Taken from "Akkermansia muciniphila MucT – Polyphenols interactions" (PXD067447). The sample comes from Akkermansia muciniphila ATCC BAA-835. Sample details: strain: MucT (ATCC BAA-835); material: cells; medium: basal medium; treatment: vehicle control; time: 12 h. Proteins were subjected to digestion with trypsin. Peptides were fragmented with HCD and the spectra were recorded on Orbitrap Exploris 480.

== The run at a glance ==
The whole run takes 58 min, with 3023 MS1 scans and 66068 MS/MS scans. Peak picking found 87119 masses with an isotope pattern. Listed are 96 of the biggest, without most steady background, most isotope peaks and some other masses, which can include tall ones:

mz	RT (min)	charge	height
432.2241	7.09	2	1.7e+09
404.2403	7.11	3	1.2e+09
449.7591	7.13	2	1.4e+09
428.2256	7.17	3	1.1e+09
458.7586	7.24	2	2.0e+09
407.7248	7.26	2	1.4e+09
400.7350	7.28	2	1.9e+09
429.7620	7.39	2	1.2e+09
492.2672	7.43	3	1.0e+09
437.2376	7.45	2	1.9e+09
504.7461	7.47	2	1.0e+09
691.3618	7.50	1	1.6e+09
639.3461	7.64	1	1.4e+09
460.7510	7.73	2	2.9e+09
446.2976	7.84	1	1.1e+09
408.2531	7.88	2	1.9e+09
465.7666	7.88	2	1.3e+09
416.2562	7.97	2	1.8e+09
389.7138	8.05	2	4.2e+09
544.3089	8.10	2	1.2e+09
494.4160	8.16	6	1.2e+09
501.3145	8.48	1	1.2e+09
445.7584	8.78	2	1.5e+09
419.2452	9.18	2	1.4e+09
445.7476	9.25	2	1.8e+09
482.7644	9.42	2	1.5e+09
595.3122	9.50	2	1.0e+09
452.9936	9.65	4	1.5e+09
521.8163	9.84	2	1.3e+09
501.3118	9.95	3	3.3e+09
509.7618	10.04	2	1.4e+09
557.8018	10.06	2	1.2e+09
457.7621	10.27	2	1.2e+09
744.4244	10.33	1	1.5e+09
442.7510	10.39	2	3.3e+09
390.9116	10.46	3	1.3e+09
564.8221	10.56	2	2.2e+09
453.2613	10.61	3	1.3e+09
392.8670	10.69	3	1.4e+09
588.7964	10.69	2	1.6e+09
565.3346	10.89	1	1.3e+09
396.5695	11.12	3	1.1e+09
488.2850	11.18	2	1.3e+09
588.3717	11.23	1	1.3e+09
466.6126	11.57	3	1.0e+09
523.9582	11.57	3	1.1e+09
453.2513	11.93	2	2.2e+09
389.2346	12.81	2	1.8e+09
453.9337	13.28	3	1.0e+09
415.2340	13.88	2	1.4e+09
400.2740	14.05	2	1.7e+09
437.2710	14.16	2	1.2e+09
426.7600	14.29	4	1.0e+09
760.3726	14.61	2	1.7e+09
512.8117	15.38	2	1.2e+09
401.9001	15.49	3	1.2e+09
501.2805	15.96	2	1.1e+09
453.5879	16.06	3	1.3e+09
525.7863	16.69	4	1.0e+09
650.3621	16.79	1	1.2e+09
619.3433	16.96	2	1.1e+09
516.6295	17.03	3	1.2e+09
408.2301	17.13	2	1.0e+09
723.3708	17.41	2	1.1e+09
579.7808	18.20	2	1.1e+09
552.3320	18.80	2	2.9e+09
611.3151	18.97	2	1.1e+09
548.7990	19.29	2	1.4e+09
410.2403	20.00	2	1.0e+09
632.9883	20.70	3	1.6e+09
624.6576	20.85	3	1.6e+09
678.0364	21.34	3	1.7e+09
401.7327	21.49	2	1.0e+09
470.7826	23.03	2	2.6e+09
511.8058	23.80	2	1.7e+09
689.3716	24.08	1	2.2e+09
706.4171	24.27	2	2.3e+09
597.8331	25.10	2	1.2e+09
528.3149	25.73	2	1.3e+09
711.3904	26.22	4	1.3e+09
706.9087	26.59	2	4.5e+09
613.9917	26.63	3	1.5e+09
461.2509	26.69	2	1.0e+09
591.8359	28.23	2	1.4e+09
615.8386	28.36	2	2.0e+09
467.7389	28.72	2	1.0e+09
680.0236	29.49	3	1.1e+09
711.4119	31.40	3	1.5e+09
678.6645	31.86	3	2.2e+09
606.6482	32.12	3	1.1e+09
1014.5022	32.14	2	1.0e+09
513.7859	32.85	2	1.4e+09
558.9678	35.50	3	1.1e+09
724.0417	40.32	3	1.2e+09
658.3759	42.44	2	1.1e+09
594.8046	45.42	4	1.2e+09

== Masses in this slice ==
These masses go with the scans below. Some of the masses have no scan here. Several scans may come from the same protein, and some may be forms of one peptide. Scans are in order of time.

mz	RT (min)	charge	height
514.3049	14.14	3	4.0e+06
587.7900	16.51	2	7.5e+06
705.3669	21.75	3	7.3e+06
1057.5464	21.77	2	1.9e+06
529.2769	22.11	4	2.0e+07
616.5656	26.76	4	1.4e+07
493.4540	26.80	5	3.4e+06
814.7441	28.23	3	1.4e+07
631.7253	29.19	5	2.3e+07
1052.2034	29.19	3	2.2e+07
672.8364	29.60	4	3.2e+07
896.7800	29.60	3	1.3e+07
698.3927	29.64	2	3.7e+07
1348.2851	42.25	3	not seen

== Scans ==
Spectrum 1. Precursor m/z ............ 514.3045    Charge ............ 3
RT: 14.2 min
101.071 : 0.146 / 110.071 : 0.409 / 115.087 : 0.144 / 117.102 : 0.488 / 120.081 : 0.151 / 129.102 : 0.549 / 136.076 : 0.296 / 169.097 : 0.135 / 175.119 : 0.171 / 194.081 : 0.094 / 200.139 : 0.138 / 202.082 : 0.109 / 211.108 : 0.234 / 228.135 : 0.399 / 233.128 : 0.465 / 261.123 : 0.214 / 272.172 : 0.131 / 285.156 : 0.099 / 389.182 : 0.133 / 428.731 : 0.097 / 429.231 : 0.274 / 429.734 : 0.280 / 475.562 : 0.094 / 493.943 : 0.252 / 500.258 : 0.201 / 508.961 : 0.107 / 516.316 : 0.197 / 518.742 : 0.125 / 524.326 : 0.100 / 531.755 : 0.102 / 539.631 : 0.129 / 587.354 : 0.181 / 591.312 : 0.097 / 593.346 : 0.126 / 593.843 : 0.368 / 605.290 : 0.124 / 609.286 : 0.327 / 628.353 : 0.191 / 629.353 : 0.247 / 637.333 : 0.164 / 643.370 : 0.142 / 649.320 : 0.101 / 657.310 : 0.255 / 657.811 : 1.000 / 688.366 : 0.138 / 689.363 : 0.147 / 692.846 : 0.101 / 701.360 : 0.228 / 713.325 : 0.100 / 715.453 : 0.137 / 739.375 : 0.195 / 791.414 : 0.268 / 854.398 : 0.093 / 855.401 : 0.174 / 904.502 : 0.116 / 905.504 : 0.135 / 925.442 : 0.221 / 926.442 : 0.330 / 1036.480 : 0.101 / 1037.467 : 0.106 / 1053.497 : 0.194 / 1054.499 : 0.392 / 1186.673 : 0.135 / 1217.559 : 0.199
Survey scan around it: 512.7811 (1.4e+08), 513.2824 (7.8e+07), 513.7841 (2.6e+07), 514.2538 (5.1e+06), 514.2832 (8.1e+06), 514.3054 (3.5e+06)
Peak annotations:
imm. Q: 101.07
b2-H2O²⁺: 120.08
imm. Y: 136.08
y1: 175.12
y2: 272.17
y4: 500.26
y10²⁺: 593.35
y5: 628.35
y6: 791.41
y7: 904.50
Suggested sequence: KQVPAILYKNNPR, fairly confident
Source protein: Peptidase M16 domain protein (Amuc_0576, B2UPD6)

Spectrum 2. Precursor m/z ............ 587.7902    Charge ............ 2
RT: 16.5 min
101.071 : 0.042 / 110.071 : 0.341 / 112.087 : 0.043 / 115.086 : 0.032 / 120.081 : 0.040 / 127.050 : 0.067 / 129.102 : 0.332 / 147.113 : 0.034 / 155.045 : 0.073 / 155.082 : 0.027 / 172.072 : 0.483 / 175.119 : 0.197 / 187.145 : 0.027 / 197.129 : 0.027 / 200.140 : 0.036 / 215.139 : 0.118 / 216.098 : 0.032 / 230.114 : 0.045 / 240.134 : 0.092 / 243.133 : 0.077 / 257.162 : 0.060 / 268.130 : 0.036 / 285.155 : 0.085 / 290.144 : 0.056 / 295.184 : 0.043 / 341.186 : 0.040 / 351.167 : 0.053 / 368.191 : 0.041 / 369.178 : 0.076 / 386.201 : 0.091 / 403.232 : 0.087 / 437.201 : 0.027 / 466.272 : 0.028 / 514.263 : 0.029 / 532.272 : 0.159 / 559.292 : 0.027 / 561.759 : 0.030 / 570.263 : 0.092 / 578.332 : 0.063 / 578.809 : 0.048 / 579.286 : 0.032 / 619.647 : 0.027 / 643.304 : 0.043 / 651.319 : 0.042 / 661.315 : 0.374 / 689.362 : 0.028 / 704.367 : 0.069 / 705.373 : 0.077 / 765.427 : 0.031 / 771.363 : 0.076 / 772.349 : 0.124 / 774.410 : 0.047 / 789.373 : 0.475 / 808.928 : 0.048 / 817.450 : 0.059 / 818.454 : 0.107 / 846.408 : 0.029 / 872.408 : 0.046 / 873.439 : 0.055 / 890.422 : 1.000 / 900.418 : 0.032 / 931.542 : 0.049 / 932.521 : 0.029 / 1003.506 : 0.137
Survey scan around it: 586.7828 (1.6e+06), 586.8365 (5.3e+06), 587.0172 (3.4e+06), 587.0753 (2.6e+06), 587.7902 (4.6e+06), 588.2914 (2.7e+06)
Peak annotations:
imm. Q: 101.07
imm. R-NH3: 112.09
b2-NH3: 155.05
b2: 172.07
y1: 175.12
internal-IT-CO: 187.15
internal-IT-H2O: 197.13
internal-IT: 215.14
internal-TQ: 230.11
internal-EL: 243.13
a3: 257.16
b3-NH3: 268.13
b3: 285.16
y2: 290.14
b4-H2O: 368.19
b4-NH3: 369.18
b4: 386.20
y3: 403.23
y7-NH3²⁺: 437.20
b5: 514.26
y4: 532.27
b6: 643.30
y5: 661.32
y6-H2O: 771.36
b7: 772.35
y6: 789.37
y7-H2O: 872.41
y7: 890.42
y8: 1003.51
Suggested sequence: GNITQEELDR, confident
Source protein: Peptidase M16 domain protein (Amuc_0576, B2UPD6)

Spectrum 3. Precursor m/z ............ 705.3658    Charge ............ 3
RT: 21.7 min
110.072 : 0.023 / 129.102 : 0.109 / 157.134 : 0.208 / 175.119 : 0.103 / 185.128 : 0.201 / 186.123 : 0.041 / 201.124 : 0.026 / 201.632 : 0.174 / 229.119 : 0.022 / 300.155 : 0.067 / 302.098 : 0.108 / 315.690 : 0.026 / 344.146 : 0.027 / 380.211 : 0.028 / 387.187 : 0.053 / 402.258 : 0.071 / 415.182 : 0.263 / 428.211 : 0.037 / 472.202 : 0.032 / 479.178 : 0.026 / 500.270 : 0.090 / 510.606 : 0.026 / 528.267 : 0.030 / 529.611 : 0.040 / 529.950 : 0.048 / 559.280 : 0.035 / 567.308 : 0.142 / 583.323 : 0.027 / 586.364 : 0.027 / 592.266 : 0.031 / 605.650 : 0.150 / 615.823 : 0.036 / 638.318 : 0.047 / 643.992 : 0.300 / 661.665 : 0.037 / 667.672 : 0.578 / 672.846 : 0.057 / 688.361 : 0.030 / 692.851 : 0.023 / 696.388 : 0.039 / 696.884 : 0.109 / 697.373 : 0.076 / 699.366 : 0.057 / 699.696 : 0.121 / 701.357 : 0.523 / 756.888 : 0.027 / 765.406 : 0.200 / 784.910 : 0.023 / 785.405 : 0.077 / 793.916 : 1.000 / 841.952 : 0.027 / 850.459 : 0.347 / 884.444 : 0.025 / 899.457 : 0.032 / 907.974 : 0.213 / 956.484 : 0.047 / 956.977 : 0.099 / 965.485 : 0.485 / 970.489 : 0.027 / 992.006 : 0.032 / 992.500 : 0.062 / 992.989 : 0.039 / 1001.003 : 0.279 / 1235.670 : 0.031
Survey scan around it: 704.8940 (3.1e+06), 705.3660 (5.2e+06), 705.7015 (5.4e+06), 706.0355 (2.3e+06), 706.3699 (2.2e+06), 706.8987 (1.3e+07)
Peak annotations:
a2: 157.13
y1: 175.12
b2: 185.13
internal-GK: 186.12
internal-DL-CO: 201.12
y3²⁺: 201.63
internal-DL: 229.12
b3: 300.16
internal-ADD: 302.10
y5²⁺: 315.69
internal-DDL: 344.15
y6²⁺: 380.21
a4: 387.19
y3: 402.26
b4: 415.18
a5: 500.27
b5: 528.27
y9²⁺: 559.28
y16³⁺: 605.65
y10²⁺: 615.82
y17³⁺: 643.99
y18³⁺: 667.67
y11²⁺: 672.85
y12-NH3²⁺: 692.85
prec-H2O³⁺: 699.37
prec-NH3³⁺: 699.70
y12²⁺: 701.36
y13-NH3²⁺: 756.89
y13²⁺: 765.41
y14-H2O²⁺: 784.91
y14-NH3²⁺: 785.41
y14²⁺: 793.92
y15-NH3²⁺: 841.95
y15²⁺: 850.46
b9: 884.44
y16-NH3²⁺: 899.46
y16²⁺: 907.97
y17-H2O²⁺: 956.48
y17-NH3²⁺: 956.98
y17²⁺: 965.49
b18²⁺: 970.49
y18-H2O²⁺: 992.01
y18-NH3²⁺: 992.50
y18²⁺: 1001.00
Suggested sequence: IADDLGKGNITQEELDRAR, confident
Source protein: Peptidase M16 domain protein (Amuc_0576, B2UPD6)

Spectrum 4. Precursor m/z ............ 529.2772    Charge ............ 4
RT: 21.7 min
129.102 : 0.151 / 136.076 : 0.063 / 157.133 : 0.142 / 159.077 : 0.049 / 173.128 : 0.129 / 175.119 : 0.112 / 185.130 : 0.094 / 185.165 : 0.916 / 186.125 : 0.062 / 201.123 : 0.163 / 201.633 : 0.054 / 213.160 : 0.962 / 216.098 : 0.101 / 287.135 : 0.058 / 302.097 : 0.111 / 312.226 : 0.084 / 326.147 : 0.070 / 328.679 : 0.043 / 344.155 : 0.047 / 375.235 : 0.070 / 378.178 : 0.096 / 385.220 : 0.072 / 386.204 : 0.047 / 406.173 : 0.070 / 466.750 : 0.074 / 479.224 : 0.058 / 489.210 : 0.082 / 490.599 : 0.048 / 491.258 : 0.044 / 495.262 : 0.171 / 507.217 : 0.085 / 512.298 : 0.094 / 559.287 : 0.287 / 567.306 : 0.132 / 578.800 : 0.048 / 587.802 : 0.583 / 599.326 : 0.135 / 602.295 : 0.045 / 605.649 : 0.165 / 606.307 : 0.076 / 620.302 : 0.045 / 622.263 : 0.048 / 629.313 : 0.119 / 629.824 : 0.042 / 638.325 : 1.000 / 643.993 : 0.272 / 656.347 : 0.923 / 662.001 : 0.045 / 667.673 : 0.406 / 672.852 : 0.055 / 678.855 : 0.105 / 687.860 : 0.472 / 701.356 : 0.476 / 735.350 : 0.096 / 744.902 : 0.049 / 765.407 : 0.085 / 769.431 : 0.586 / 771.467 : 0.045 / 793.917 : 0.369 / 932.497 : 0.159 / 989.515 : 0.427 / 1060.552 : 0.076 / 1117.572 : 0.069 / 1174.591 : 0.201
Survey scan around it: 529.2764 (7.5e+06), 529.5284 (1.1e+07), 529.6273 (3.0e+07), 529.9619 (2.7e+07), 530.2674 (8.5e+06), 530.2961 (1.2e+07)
The same neutral mass as scan 3, at another charge and at about the same time. The peaks in common include scan 3's y9²⁺, y11²⁺, y12²⁺, y13²⁺, y14²⁺, y16³⁺, y17³⁺ and y18³⁺.
Peak annotations:
a2: 157.13
y1: 175.12
b2: 185.13
y3²⁺: 201.63
internal-ADD: 302.10
internal-LDR: 385.22
internal-GNIT: 386.20
y9²⁺: 559.29
y15³⁺: 567.31
y16³⁺: 605.65
y17³⁺: 643.99
y18³⁺: 667.67
y11²⁺: 672.85
y12²⁺: 701.36
y13²⁺: 765.41
y14²⁺: 793.92
y9: 1117.57
Suggested sequence: IADDLGKGNITQEELDRAR, confident
Source protein: Peptidase M16 domain protein (Amuc_0576, B2UPD6)
Further peaks fit a co-eluting peptide: VLVTGGAGYIGSHTVR (3+, m/z 529.63): b2 213.16, b3 312.23, y3 375.24, y4 512.30, y5 599.33, y6 656.35, y7 769.43, y8 932.50, y9 989.52, y10 1060.55, y12 1174.59

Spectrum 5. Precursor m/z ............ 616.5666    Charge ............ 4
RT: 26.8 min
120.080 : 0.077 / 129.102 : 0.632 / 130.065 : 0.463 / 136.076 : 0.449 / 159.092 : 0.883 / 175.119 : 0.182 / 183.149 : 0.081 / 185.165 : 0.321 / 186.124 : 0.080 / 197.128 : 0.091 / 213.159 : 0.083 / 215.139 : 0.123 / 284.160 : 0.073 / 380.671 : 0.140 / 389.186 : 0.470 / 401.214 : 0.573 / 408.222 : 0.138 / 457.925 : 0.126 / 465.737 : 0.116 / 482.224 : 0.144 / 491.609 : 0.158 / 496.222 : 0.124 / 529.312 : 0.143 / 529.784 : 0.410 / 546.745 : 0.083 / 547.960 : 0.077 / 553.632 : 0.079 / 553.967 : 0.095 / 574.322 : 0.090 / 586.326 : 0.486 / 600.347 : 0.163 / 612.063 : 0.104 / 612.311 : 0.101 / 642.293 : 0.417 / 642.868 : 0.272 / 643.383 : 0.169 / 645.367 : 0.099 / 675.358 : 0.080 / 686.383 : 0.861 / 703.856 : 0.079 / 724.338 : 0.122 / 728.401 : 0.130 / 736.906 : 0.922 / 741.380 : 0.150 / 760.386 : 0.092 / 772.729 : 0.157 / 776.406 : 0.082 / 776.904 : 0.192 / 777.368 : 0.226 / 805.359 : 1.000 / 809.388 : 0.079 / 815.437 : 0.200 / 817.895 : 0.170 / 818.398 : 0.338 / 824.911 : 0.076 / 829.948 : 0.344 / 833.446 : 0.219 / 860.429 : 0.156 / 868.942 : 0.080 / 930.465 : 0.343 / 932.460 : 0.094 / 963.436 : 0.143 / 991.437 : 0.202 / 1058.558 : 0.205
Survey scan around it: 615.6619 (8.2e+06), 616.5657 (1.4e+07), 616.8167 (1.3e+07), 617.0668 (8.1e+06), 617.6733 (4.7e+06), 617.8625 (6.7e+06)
Peak annotations:
imm. Y: 136.08
imm. W: 159.09
y1: 175.12
y3: 401.21
y7²⁺: 408.22
y12³⁺: 457.93
y8²⁺: 465.74
y13³⁺: 491.61
b8²⁺: 496.22
y4: 529.31
y9²⁺: 529.78
b9²⁺: 546.75
y14³⁺: 553.63
y14³⁺ iso1: 553.97
y10²⁺: 586.33
y5: 600.35
prec-H2O⁴⁺: 612.06
prec-NH3⁴⁺: 612.31
b6: 642.29
y11²⁺: 642.87
y12²⁺: 686.38
y6: 728.40
y13²⁺: 736.91
a7: 777.37
b7: 805.36
y7: 815.44
b14²⁺: 824.91
y14²⁺: 829.95
y8: 930.47
b16²⁺: 932.46
b8: 991.44
y9: 1058.56
Suggested sequence: AQRDNGYWTSLLKDSQAKPER, confident
Source protein: Peptidase M16 domain protein (Amuc_0576, B2UPD6)

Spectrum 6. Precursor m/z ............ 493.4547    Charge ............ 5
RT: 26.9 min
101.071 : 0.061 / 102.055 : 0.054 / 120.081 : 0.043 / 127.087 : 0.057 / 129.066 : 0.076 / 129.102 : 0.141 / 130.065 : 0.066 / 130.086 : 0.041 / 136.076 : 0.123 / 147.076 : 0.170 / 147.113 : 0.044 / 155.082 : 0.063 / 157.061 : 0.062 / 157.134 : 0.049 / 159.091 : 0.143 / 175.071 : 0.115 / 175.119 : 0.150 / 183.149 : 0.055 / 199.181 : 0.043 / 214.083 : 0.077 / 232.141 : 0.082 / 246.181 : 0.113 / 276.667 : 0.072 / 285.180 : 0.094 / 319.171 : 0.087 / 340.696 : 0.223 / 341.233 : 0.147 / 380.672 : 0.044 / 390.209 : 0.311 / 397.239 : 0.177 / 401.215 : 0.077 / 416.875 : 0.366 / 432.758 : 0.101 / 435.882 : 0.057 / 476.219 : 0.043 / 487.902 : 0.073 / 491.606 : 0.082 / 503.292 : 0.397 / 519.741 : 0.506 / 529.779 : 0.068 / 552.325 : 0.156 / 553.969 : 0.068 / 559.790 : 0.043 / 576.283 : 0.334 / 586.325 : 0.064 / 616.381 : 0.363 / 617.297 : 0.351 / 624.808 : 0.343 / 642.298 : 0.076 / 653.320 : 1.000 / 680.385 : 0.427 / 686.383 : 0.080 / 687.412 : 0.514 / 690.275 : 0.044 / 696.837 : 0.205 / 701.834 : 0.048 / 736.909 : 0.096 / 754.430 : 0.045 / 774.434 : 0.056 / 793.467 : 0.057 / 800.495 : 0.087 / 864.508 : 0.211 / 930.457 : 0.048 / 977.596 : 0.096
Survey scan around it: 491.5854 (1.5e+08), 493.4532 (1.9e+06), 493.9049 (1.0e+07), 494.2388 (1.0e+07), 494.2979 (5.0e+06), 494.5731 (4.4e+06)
The same neutral mass as scan 5, at another charge and at about the same time. Shared peaks include scan 5's y1, y3, y8, y9²⁺, y10²⁺, y12²⁺, y13²⁺ and y13³⁺.
Peak annotations:
imm. Q: 101.07
imm. E: 102.06
imm. Y: 136.08
imm. W: 159.09
y1: 175.12
y3: 401.22
y13³⁺: 491.61
y9²⁺: 529.78
y10²⁺: 586.33
b6: 642.30
y12²⁺: 686.38
y13²⁺: 736.91
y8: 930.46
Suggested sequence: AQRDNGYWTSLLKDSQAKPER, fairly confident
Source protein: Peptidase M16 domain protein (Amuc_0576, B2UPD6)
Further peaks fit a co-eluting peptide: RIAPNQLAIIASGR (3+, m/z 493.96): y2 232.14, y3 319.17, y4 390.21, y5 503.29, b5 552.33, y6 616.38, b6 680.39, y7 687.41, b7 793.47, y8 800.50, b8 864.51

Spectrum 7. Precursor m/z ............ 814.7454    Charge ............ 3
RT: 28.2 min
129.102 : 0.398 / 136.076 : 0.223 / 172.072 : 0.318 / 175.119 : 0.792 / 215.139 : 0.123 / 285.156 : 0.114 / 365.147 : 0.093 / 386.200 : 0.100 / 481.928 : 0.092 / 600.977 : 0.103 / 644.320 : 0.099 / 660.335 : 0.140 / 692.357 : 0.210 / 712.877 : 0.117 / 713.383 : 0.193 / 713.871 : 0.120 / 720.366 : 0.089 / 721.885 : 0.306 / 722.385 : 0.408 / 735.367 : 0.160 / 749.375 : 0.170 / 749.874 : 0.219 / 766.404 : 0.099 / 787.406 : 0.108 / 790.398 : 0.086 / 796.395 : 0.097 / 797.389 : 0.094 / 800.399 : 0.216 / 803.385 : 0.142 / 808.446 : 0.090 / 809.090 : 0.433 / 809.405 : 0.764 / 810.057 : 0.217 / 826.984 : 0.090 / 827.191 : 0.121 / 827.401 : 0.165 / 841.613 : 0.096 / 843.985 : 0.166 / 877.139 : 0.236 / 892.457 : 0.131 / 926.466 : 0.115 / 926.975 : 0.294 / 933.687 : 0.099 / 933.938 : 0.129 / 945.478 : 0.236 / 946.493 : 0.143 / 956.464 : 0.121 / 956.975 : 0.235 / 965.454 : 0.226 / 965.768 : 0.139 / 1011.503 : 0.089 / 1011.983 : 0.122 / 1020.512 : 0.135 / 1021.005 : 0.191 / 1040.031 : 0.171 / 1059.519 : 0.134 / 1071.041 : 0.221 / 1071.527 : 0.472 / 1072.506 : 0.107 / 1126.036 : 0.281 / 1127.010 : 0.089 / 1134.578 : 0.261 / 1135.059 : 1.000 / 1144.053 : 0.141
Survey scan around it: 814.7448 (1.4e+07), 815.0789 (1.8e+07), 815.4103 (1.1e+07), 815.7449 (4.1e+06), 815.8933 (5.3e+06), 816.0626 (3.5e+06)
Compared with scan 2, the neutral mass is about 1267.65 Da heavier. The peaks in common include that scan's b2, b3, b4 and y1.
Peak annotations:
b2: 172.07
y1: 175.12
b3: 285.16
b4: 386.20
b12²⁺: 692.36
y12-H2O²⁺: 712.88
y12-NH3²⁺: 713.38
y12²⁺: 721.89
y12²⁺ iso1: 722.39
b13²⁺: 749.38
b13²⁺ iso1: 749.87
y8: 945.48
y16-NH3²⁺: 956.46
b18²⁺: 1011.50
y17-NH3²⁺: 1020.51
y17-NH3²⁺ iso1: 1021.01
y9: 1059.52
y18-NH3²⁺: 1071.04
b20-NH3²⁺: 1126.04
Suggested sequence: GNITQEELDRARNPILNSMDR, fairly confident
Source protein: Peptidase M16 domain protein (Amuc_0576, B2UPD6)

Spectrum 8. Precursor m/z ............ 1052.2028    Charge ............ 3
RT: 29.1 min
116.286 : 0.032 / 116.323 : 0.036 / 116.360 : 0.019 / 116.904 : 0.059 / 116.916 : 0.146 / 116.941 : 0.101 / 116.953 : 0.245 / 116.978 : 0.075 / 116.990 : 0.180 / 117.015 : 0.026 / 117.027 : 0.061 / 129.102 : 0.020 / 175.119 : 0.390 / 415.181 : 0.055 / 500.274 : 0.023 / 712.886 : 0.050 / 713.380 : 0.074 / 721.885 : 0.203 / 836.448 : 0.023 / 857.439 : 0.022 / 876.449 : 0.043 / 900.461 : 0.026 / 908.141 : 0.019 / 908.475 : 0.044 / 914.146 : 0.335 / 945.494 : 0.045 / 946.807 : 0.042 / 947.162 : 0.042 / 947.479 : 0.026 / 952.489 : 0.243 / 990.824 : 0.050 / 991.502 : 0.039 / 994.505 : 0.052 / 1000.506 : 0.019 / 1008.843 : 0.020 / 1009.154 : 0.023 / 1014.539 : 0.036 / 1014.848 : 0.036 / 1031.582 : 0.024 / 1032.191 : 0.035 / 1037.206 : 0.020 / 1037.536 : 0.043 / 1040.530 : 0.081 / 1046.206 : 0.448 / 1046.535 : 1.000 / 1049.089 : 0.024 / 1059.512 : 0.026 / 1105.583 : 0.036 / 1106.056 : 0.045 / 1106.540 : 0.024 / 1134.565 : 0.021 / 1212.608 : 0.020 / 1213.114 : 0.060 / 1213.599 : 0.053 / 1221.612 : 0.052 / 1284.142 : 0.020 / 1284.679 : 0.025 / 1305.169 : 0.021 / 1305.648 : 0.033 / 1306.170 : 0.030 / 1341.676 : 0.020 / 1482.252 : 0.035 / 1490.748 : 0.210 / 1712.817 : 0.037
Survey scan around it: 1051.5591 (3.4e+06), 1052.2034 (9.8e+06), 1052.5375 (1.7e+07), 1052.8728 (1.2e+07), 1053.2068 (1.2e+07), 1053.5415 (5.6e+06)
Compared with scan 7, the neutral mass is about 712.37 Da heavier. Shared peaks include scan 7's y1, y8, y9 and y12²⁺.
Peak annotations:
y1: 175.12
b4: 415.18
y12-H2O²⁺: 712.89
b7: 713.38
y12²⁺: 721.89
y15²⁺: 900.46
y8: 945.49
y25³⁺: 952.49
y26³⁺: 990.82
prec-H2O³⁺: 1046.21
prec-NH3³⁺: 1046.54
y9: 1059.51
y21-H2O²⁺: 1212.61
y21-NH3²⁺: 1213.11
y21²⁺: 1221.61
y23-H2O²⁺: 1305.17
y23-NH3²⁺: 1305.65
b27-NH3²⁺: 1482.25
b27²⁺: 1490.75
b16: 1712.82
Suggested sequence: IADDLGKGNITQEELDRARNPILNSMDR, fairly confident
Source protein: Peptidase M16 domain protein (Amuc_0576, B2UPD6)

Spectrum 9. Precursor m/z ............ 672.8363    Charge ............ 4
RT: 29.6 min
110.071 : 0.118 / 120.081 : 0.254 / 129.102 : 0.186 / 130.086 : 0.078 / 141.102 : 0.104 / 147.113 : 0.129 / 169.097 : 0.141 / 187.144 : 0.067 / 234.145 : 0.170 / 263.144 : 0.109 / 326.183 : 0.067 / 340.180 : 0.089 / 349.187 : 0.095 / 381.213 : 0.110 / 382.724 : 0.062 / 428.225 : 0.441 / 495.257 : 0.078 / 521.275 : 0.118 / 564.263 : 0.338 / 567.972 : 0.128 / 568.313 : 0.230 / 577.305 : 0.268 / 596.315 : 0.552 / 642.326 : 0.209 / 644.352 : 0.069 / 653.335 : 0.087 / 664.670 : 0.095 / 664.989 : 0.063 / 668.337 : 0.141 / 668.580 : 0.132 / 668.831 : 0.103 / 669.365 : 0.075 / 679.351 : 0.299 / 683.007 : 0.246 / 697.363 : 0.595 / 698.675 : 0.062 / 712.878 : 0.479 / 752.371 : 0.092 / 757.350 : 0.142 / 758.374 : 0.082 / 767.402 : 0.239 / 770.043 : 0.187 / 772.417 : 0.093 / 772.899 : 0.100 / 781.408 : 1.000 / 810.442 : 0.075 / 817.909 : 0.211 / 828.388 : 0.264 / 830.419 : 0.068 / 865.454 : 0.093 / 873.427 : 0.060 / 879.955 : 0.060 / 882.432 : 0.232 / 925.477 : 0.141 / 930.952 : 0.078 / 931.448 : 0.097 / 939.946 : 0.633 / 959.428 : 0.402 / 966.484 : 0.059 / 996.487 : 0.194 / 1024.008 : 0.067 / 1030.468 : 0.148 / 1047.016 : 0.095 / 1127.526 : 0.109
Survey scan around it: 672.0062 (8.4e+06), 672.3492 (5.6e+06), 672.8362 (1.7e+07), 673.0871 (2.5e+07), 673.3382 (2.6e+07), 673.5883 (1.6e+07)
Peak annotations:
imm. H: 110.07
imm. F: 120.08
y1-H2O: 129.10
y1-NH3: 130.09
internal-AP-CO: 141.10
y1: 147.11
internal-AP: 169.10
y2: 234.15
b5²⁺: 263.14
b7-H2O²⁺: 340.18
b7²⁺: 349.19
y3: 381.21
b4: 428.23
y4: 495.26
b14³⁺: 521.28
y10²⁺: 564.26
b16³⁺: 577.31
b6: 596.32
y5: 642.33
prec-H2O⁴⁺: 668.34
prec-NH3⁴⁺: 668.58
prec-NH3⁴⁺ iso1: 668.83
a7: 669.37
b7-H2O: 679.35
b19³⁺: 683.01
b7: 697.36
b13²⁺: 712.88
y6: 757.35
y13-H2O²⁺: 758.37
b21³⁺: 770.04
b14-NH3²⁺: 772.90
b14²⁺: 781.41
b8: 810.44
y14²⁺: 817.91
y7: 828.39
b16²⁺: 865.45
y15-H2O²⁺: 873.43
y15²⁺: 882.43
b9: 925.48
y16²⁺: 939.95
y8: 959.43
b18²⁺: 966.48
y17²⁺: 996.49
b19²⁺: 1024.01
y9: 1030.47
y18²⁺: 1047.02
y10: 1127.53
Suggested sequence: RAEAPATLDETLRHPAMADFNFSK, confident
Source protein: Peptidase M16 domain protein (Amuc_0576, B2UPD6)

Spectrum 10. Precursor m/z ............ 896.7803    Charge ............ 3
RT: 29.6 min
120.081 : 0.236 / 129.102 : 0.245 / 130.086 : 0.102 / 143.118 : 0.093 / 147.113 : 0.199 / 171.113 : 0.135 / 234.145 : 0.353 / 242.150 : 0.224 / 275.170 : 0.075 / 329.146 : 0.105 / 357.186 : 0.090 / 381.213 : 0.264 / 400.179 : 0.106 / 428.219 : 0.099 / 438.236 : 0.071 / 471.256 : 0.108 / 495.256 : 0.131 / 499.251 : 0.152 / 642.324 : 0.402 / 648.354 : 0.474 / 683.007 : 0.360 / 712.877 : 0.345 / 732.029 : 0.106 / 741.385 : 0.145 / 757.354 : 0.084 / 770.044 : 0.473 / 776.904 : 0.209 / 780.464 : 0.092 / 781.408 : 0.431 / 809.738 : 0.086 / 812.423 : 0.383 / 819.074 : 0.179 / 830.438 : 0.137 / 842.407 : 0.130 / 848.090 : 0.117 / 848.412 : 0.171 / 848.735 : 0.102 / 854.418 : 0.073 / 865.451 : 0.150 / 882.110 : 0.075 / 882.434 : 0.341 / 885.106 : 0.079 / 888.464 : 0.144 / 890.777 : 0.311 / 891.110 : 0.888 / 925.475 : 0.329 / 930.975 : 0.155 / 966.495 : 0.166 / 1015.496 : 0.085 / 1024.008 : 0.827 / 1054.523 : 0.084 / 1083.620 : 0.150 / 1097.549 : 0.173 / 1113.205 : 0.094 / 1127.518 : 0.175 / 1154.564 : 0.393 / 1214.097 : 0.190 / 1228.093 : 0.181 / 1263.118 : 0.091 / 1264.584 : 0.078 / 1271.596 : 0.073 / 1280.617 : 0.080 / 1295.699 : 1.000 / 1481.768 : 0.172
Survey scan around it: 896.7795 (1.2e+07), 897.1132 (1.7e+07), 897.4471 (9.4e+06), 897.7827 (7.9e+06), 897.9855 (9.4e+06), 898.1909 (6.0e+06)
Same neutral mass as scan 9, at another charge and at about the same time. The peaks in common include scan 9's y1, y2, y3, y4, y5, y6, y10 and y15²⁺.
Peak annotations:
imm. F: 120.08
y1-H2O: 129.10
y1-NH3: 130.09
y1: 147.11
y2: 234.15
b3: 357.19
y3: 381.21
y4: 495.26
y5: 642.32
b13²⁺: 712.88
y6: 757.35
b14²⁺: 781.41
b16²⁺: 865.45
y15²⁺: 882.43
prec-H2O³⁺: 890.78
prec-NH3³⁺: 891.11
b9: 925.48
b17²⁺: 930.98
b18²⁺: 966.50
b19-NH3²⁺: 1015.50
b19²⁺: 1024.01
b10: 1054.52
b20²⁺: 1097.55
y10: 1127.52
b21²⁺: 1154.56
b22²⁺: 1228.09
y11: 1264.58
b23²⁺: 1271.60
Suggested sequence: RAEAPATLDETLRHPAMADFNFSK, confident
Source protein: Peptidase M16 domain protein (Amuc_0576, B2UPD6)
Further peaks fit a co-eluting peptide: AVAAGEPDGFVKTLYGAK (2+, m/z 897.48): b2 171.11, b3 242.15, y3 275.17, y4 438.24, b6 499.25, y7 780.46, y10 1083.62, y12 1295.70, y14 1481.77

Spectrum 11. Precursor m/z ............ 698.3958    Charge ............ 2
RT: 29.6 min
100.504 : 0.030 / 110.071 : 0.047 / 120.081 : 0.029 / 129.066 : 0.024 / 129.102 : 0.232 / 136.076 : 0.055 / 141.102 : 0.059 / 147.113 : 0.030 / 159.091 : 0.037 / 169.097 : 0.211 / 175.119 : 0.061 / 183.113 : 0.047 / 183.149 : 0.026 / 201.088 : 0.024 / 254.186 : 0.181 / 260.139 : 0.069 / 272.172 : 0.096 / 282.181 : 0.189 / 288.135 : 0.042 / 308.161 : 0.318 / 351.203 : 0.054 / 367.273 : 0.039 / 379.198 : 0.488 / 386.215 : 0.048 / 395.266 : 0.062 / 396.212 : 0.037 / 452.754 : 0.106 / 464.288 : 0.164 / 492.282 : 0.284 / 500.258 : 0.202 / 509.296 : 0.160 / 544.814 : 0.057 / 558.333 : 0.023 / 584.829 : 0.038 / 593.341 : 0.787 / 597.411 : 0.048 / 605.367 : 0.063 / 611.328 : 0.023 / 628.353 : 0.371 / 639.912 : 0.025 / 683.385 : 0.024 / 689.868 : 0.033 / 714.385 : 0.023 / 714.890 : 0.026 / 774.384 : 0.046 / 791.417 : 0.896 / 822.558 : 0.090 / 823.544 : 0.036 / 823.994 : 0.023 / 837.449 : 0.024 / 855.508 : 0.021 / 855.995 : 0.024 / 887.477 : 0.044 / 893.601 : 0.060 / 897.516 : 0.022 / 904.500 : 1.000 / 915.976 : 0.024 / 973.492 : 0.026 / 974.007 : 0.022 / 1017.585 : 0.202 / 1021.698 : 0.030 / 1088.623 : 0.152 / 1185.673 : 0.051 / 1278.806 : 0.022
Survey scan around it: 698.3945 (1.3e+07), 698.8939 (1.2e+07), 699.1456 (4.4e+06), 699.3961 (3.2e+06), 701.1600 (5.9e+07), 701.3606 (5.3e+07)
Against scan 1, this peptide measures about 145.11 Da lighter. The peaks in common include that scan's y1, y2, y4, y5, y6, y7 and y10²⁺.
Peak annotations:
imm. Y: 136.08
internal-PA-CO: 141.10
internal-PA: 169.10
y1: 175.12
a2: 183.11
y2: 272.17
internal-PAI: 282.18
b3: 308.16
a4: 351.20
b4: 379.20
y3: 386.22
internal-PAIL: 395.27
y6²⁺: 396.21
y7²⁺: 452.75
a5: 464.29
b5: 492.28
y4: 500.26
y8²⁺: 509.30
y9²⁺: 544.81
y10-NH3²⁺: 584.83
y10²⁺: 593.34
b6: 605.37
y5: 628.35
y6-NH3: 774.38
y6: 791.42
y7-NH3: 887.48
y7: 904.50
y8: 1017.59
y9: 1088.62
y10: 1185.67
Suggested sequence: [Gln->pyro-Glu]-QVPAILYKNNPR, confident
Source protein: Peptidase M16 domain protein (Amuc_0576, B2UPD6)

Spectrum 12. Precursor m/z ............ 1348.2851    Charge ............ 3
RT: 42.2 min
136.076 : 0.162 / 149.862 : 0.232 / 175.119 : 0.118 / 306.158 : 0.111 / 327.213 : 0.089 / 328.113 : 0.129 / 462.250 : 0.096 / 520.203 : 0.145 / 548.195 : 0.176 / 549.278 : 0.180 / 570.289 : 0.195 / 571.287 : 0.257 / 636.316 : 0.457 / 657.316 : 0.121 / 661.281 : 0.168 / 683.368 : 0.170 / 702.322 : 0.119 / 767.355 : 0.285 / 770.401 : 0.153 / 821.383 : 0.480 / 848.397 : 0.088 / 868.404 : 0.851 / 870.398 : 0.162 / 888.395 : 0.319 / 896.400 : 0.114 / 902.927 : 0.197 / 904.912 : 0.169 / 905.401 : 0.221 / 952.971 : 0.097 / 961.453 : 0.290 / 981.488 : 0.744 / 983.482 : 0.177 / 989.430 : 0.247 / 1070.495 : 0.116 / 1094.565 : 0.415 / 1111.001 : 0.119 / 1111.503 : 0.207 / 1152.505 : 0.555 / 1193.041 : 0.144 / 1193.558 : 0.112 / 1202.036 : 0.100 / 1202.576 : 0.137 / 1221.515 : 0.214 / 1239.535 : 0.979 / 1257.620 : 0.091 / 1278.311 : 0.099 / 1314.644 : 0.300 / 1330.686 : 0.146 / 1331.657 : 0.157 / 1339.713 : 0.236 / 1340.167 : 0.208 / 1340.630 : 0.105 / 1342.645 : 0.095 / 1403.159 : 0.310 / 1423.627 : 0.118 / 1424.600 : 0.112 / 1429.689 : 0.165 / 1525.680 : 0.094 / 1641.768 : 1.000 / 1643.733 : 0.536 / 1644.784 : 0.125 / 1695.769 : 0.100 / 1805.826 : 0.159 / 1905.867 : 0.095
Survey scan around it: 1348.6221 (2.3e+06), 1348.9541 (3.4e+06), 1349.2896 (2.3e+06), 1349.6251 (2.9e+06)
Peak annotations:
imm. Y: 136.08
y1: 175.12
y2: 306.16
b3: 327.21
internal-PDD: 328.11
y4: 462.25
y5: 549.28
internal-PSTGLN: 570.29
b5: 571.29
y6: 636.32
internal-PDDGYI: 661.28
b6: 702.32
y7: 767.36
y15²⁺: 821.38
y8: 868.40
b8: 888.40
b17-NH3²⁺: 896.40
y16²⁺: 902.93
b17²⁺: 904.91
b18²⁺: 961.45
y9: 981.49
b9: 989.43
y10: 1094.57
b21-H2O²⁺: 1111.00
b21-NH3²⁺: 1111.50
b10: 1152.51
b22-NH3²⁺: 1193.04
b11-H2O: 1221.52
b11: 1239.54
y11: 1257.62
y12: 1314.64
b13: 1423.63
y13: 1429.69
y15: 1641.77
b31-NH3²⁺: 1695.77
y17: 1905.87
Suggested sequence: GLREDMGETYSPSTGLNISETYPDDGYIITMSSGVMR, confident
Source protein: Peptidase M16 domain protein (Amuc_0576, B2UPD6)

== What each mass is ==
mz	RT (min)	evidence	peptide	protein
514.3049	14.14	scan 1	KQVPAILYKNNPR	Peptidase M16 domain protein (B2UPD6)
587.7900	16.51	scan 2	GNITQEELDR	Peptidase M16 domain protein (B2UPD6)
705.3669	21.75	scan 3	IADDLGKGNITQEELDRAR	Peptidase M16 domain protein (B2UPD6)
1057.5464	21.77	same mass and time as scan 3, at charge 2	IADDLGKGNITQEELDRAR	Peptidase M16 domain protein (B2UPD6)
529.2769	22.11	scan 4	IADDLGKGNITQEELDRAR	Peptidase M16 domain protein (B2UPD6)
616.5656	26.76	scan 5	AQRDNGYWTSLLKDSQAKPER	Peptidase M16 domain protein (B2UPD6)
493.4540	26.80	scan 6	AQRDNGYWTSLLKDSQAKPER	Peptidase M16 domain protein (B2UPD6)
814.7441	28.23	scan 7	GNITQEELDRARNPILNSMDR	Peptidase M16 domain protein (B2UPD6)
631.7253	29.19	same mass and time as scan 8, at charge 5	IADDLGKGNITQEELDRARNPILNSMDR	Peptidase M16 domain protein (B2UPD6)
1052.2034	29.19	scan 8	IADDLGKGNITQEELDRARNPILNSMDR	Peptidase M16 domain protein (B2UPD6)
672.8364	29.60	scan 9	RAEAPATLDETLRHPAMADFNFSK	Peptidase M16 domain protein (B2UPD6)
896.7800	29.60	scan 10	RAEAPATLDETLRHPAMADFNFSK	Peptidase M16 domain protein (B2UPD6)
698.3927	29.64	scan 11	[Gln->pyro-Glu]-QVPAILYKNNPR	Peptidase M16 domain protein (B2UPD6)
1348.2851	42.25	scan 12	GLREDMGETYSPSTGLNISETYPDDGYIITMSSGVMR	Peptidase M16 domain protein (B2UPD6)

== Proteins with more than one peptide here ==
- Scans 1, 2, 3, 4, 5, 6, 7, 8, 9, 10, 11 and 12: 9 peptides of Peptidase M16 domain protein (Amuc_0576, B2UPD6). These scans cover residues 637-649, 706-729, 774-810 and 822-870 of its 1442 residues.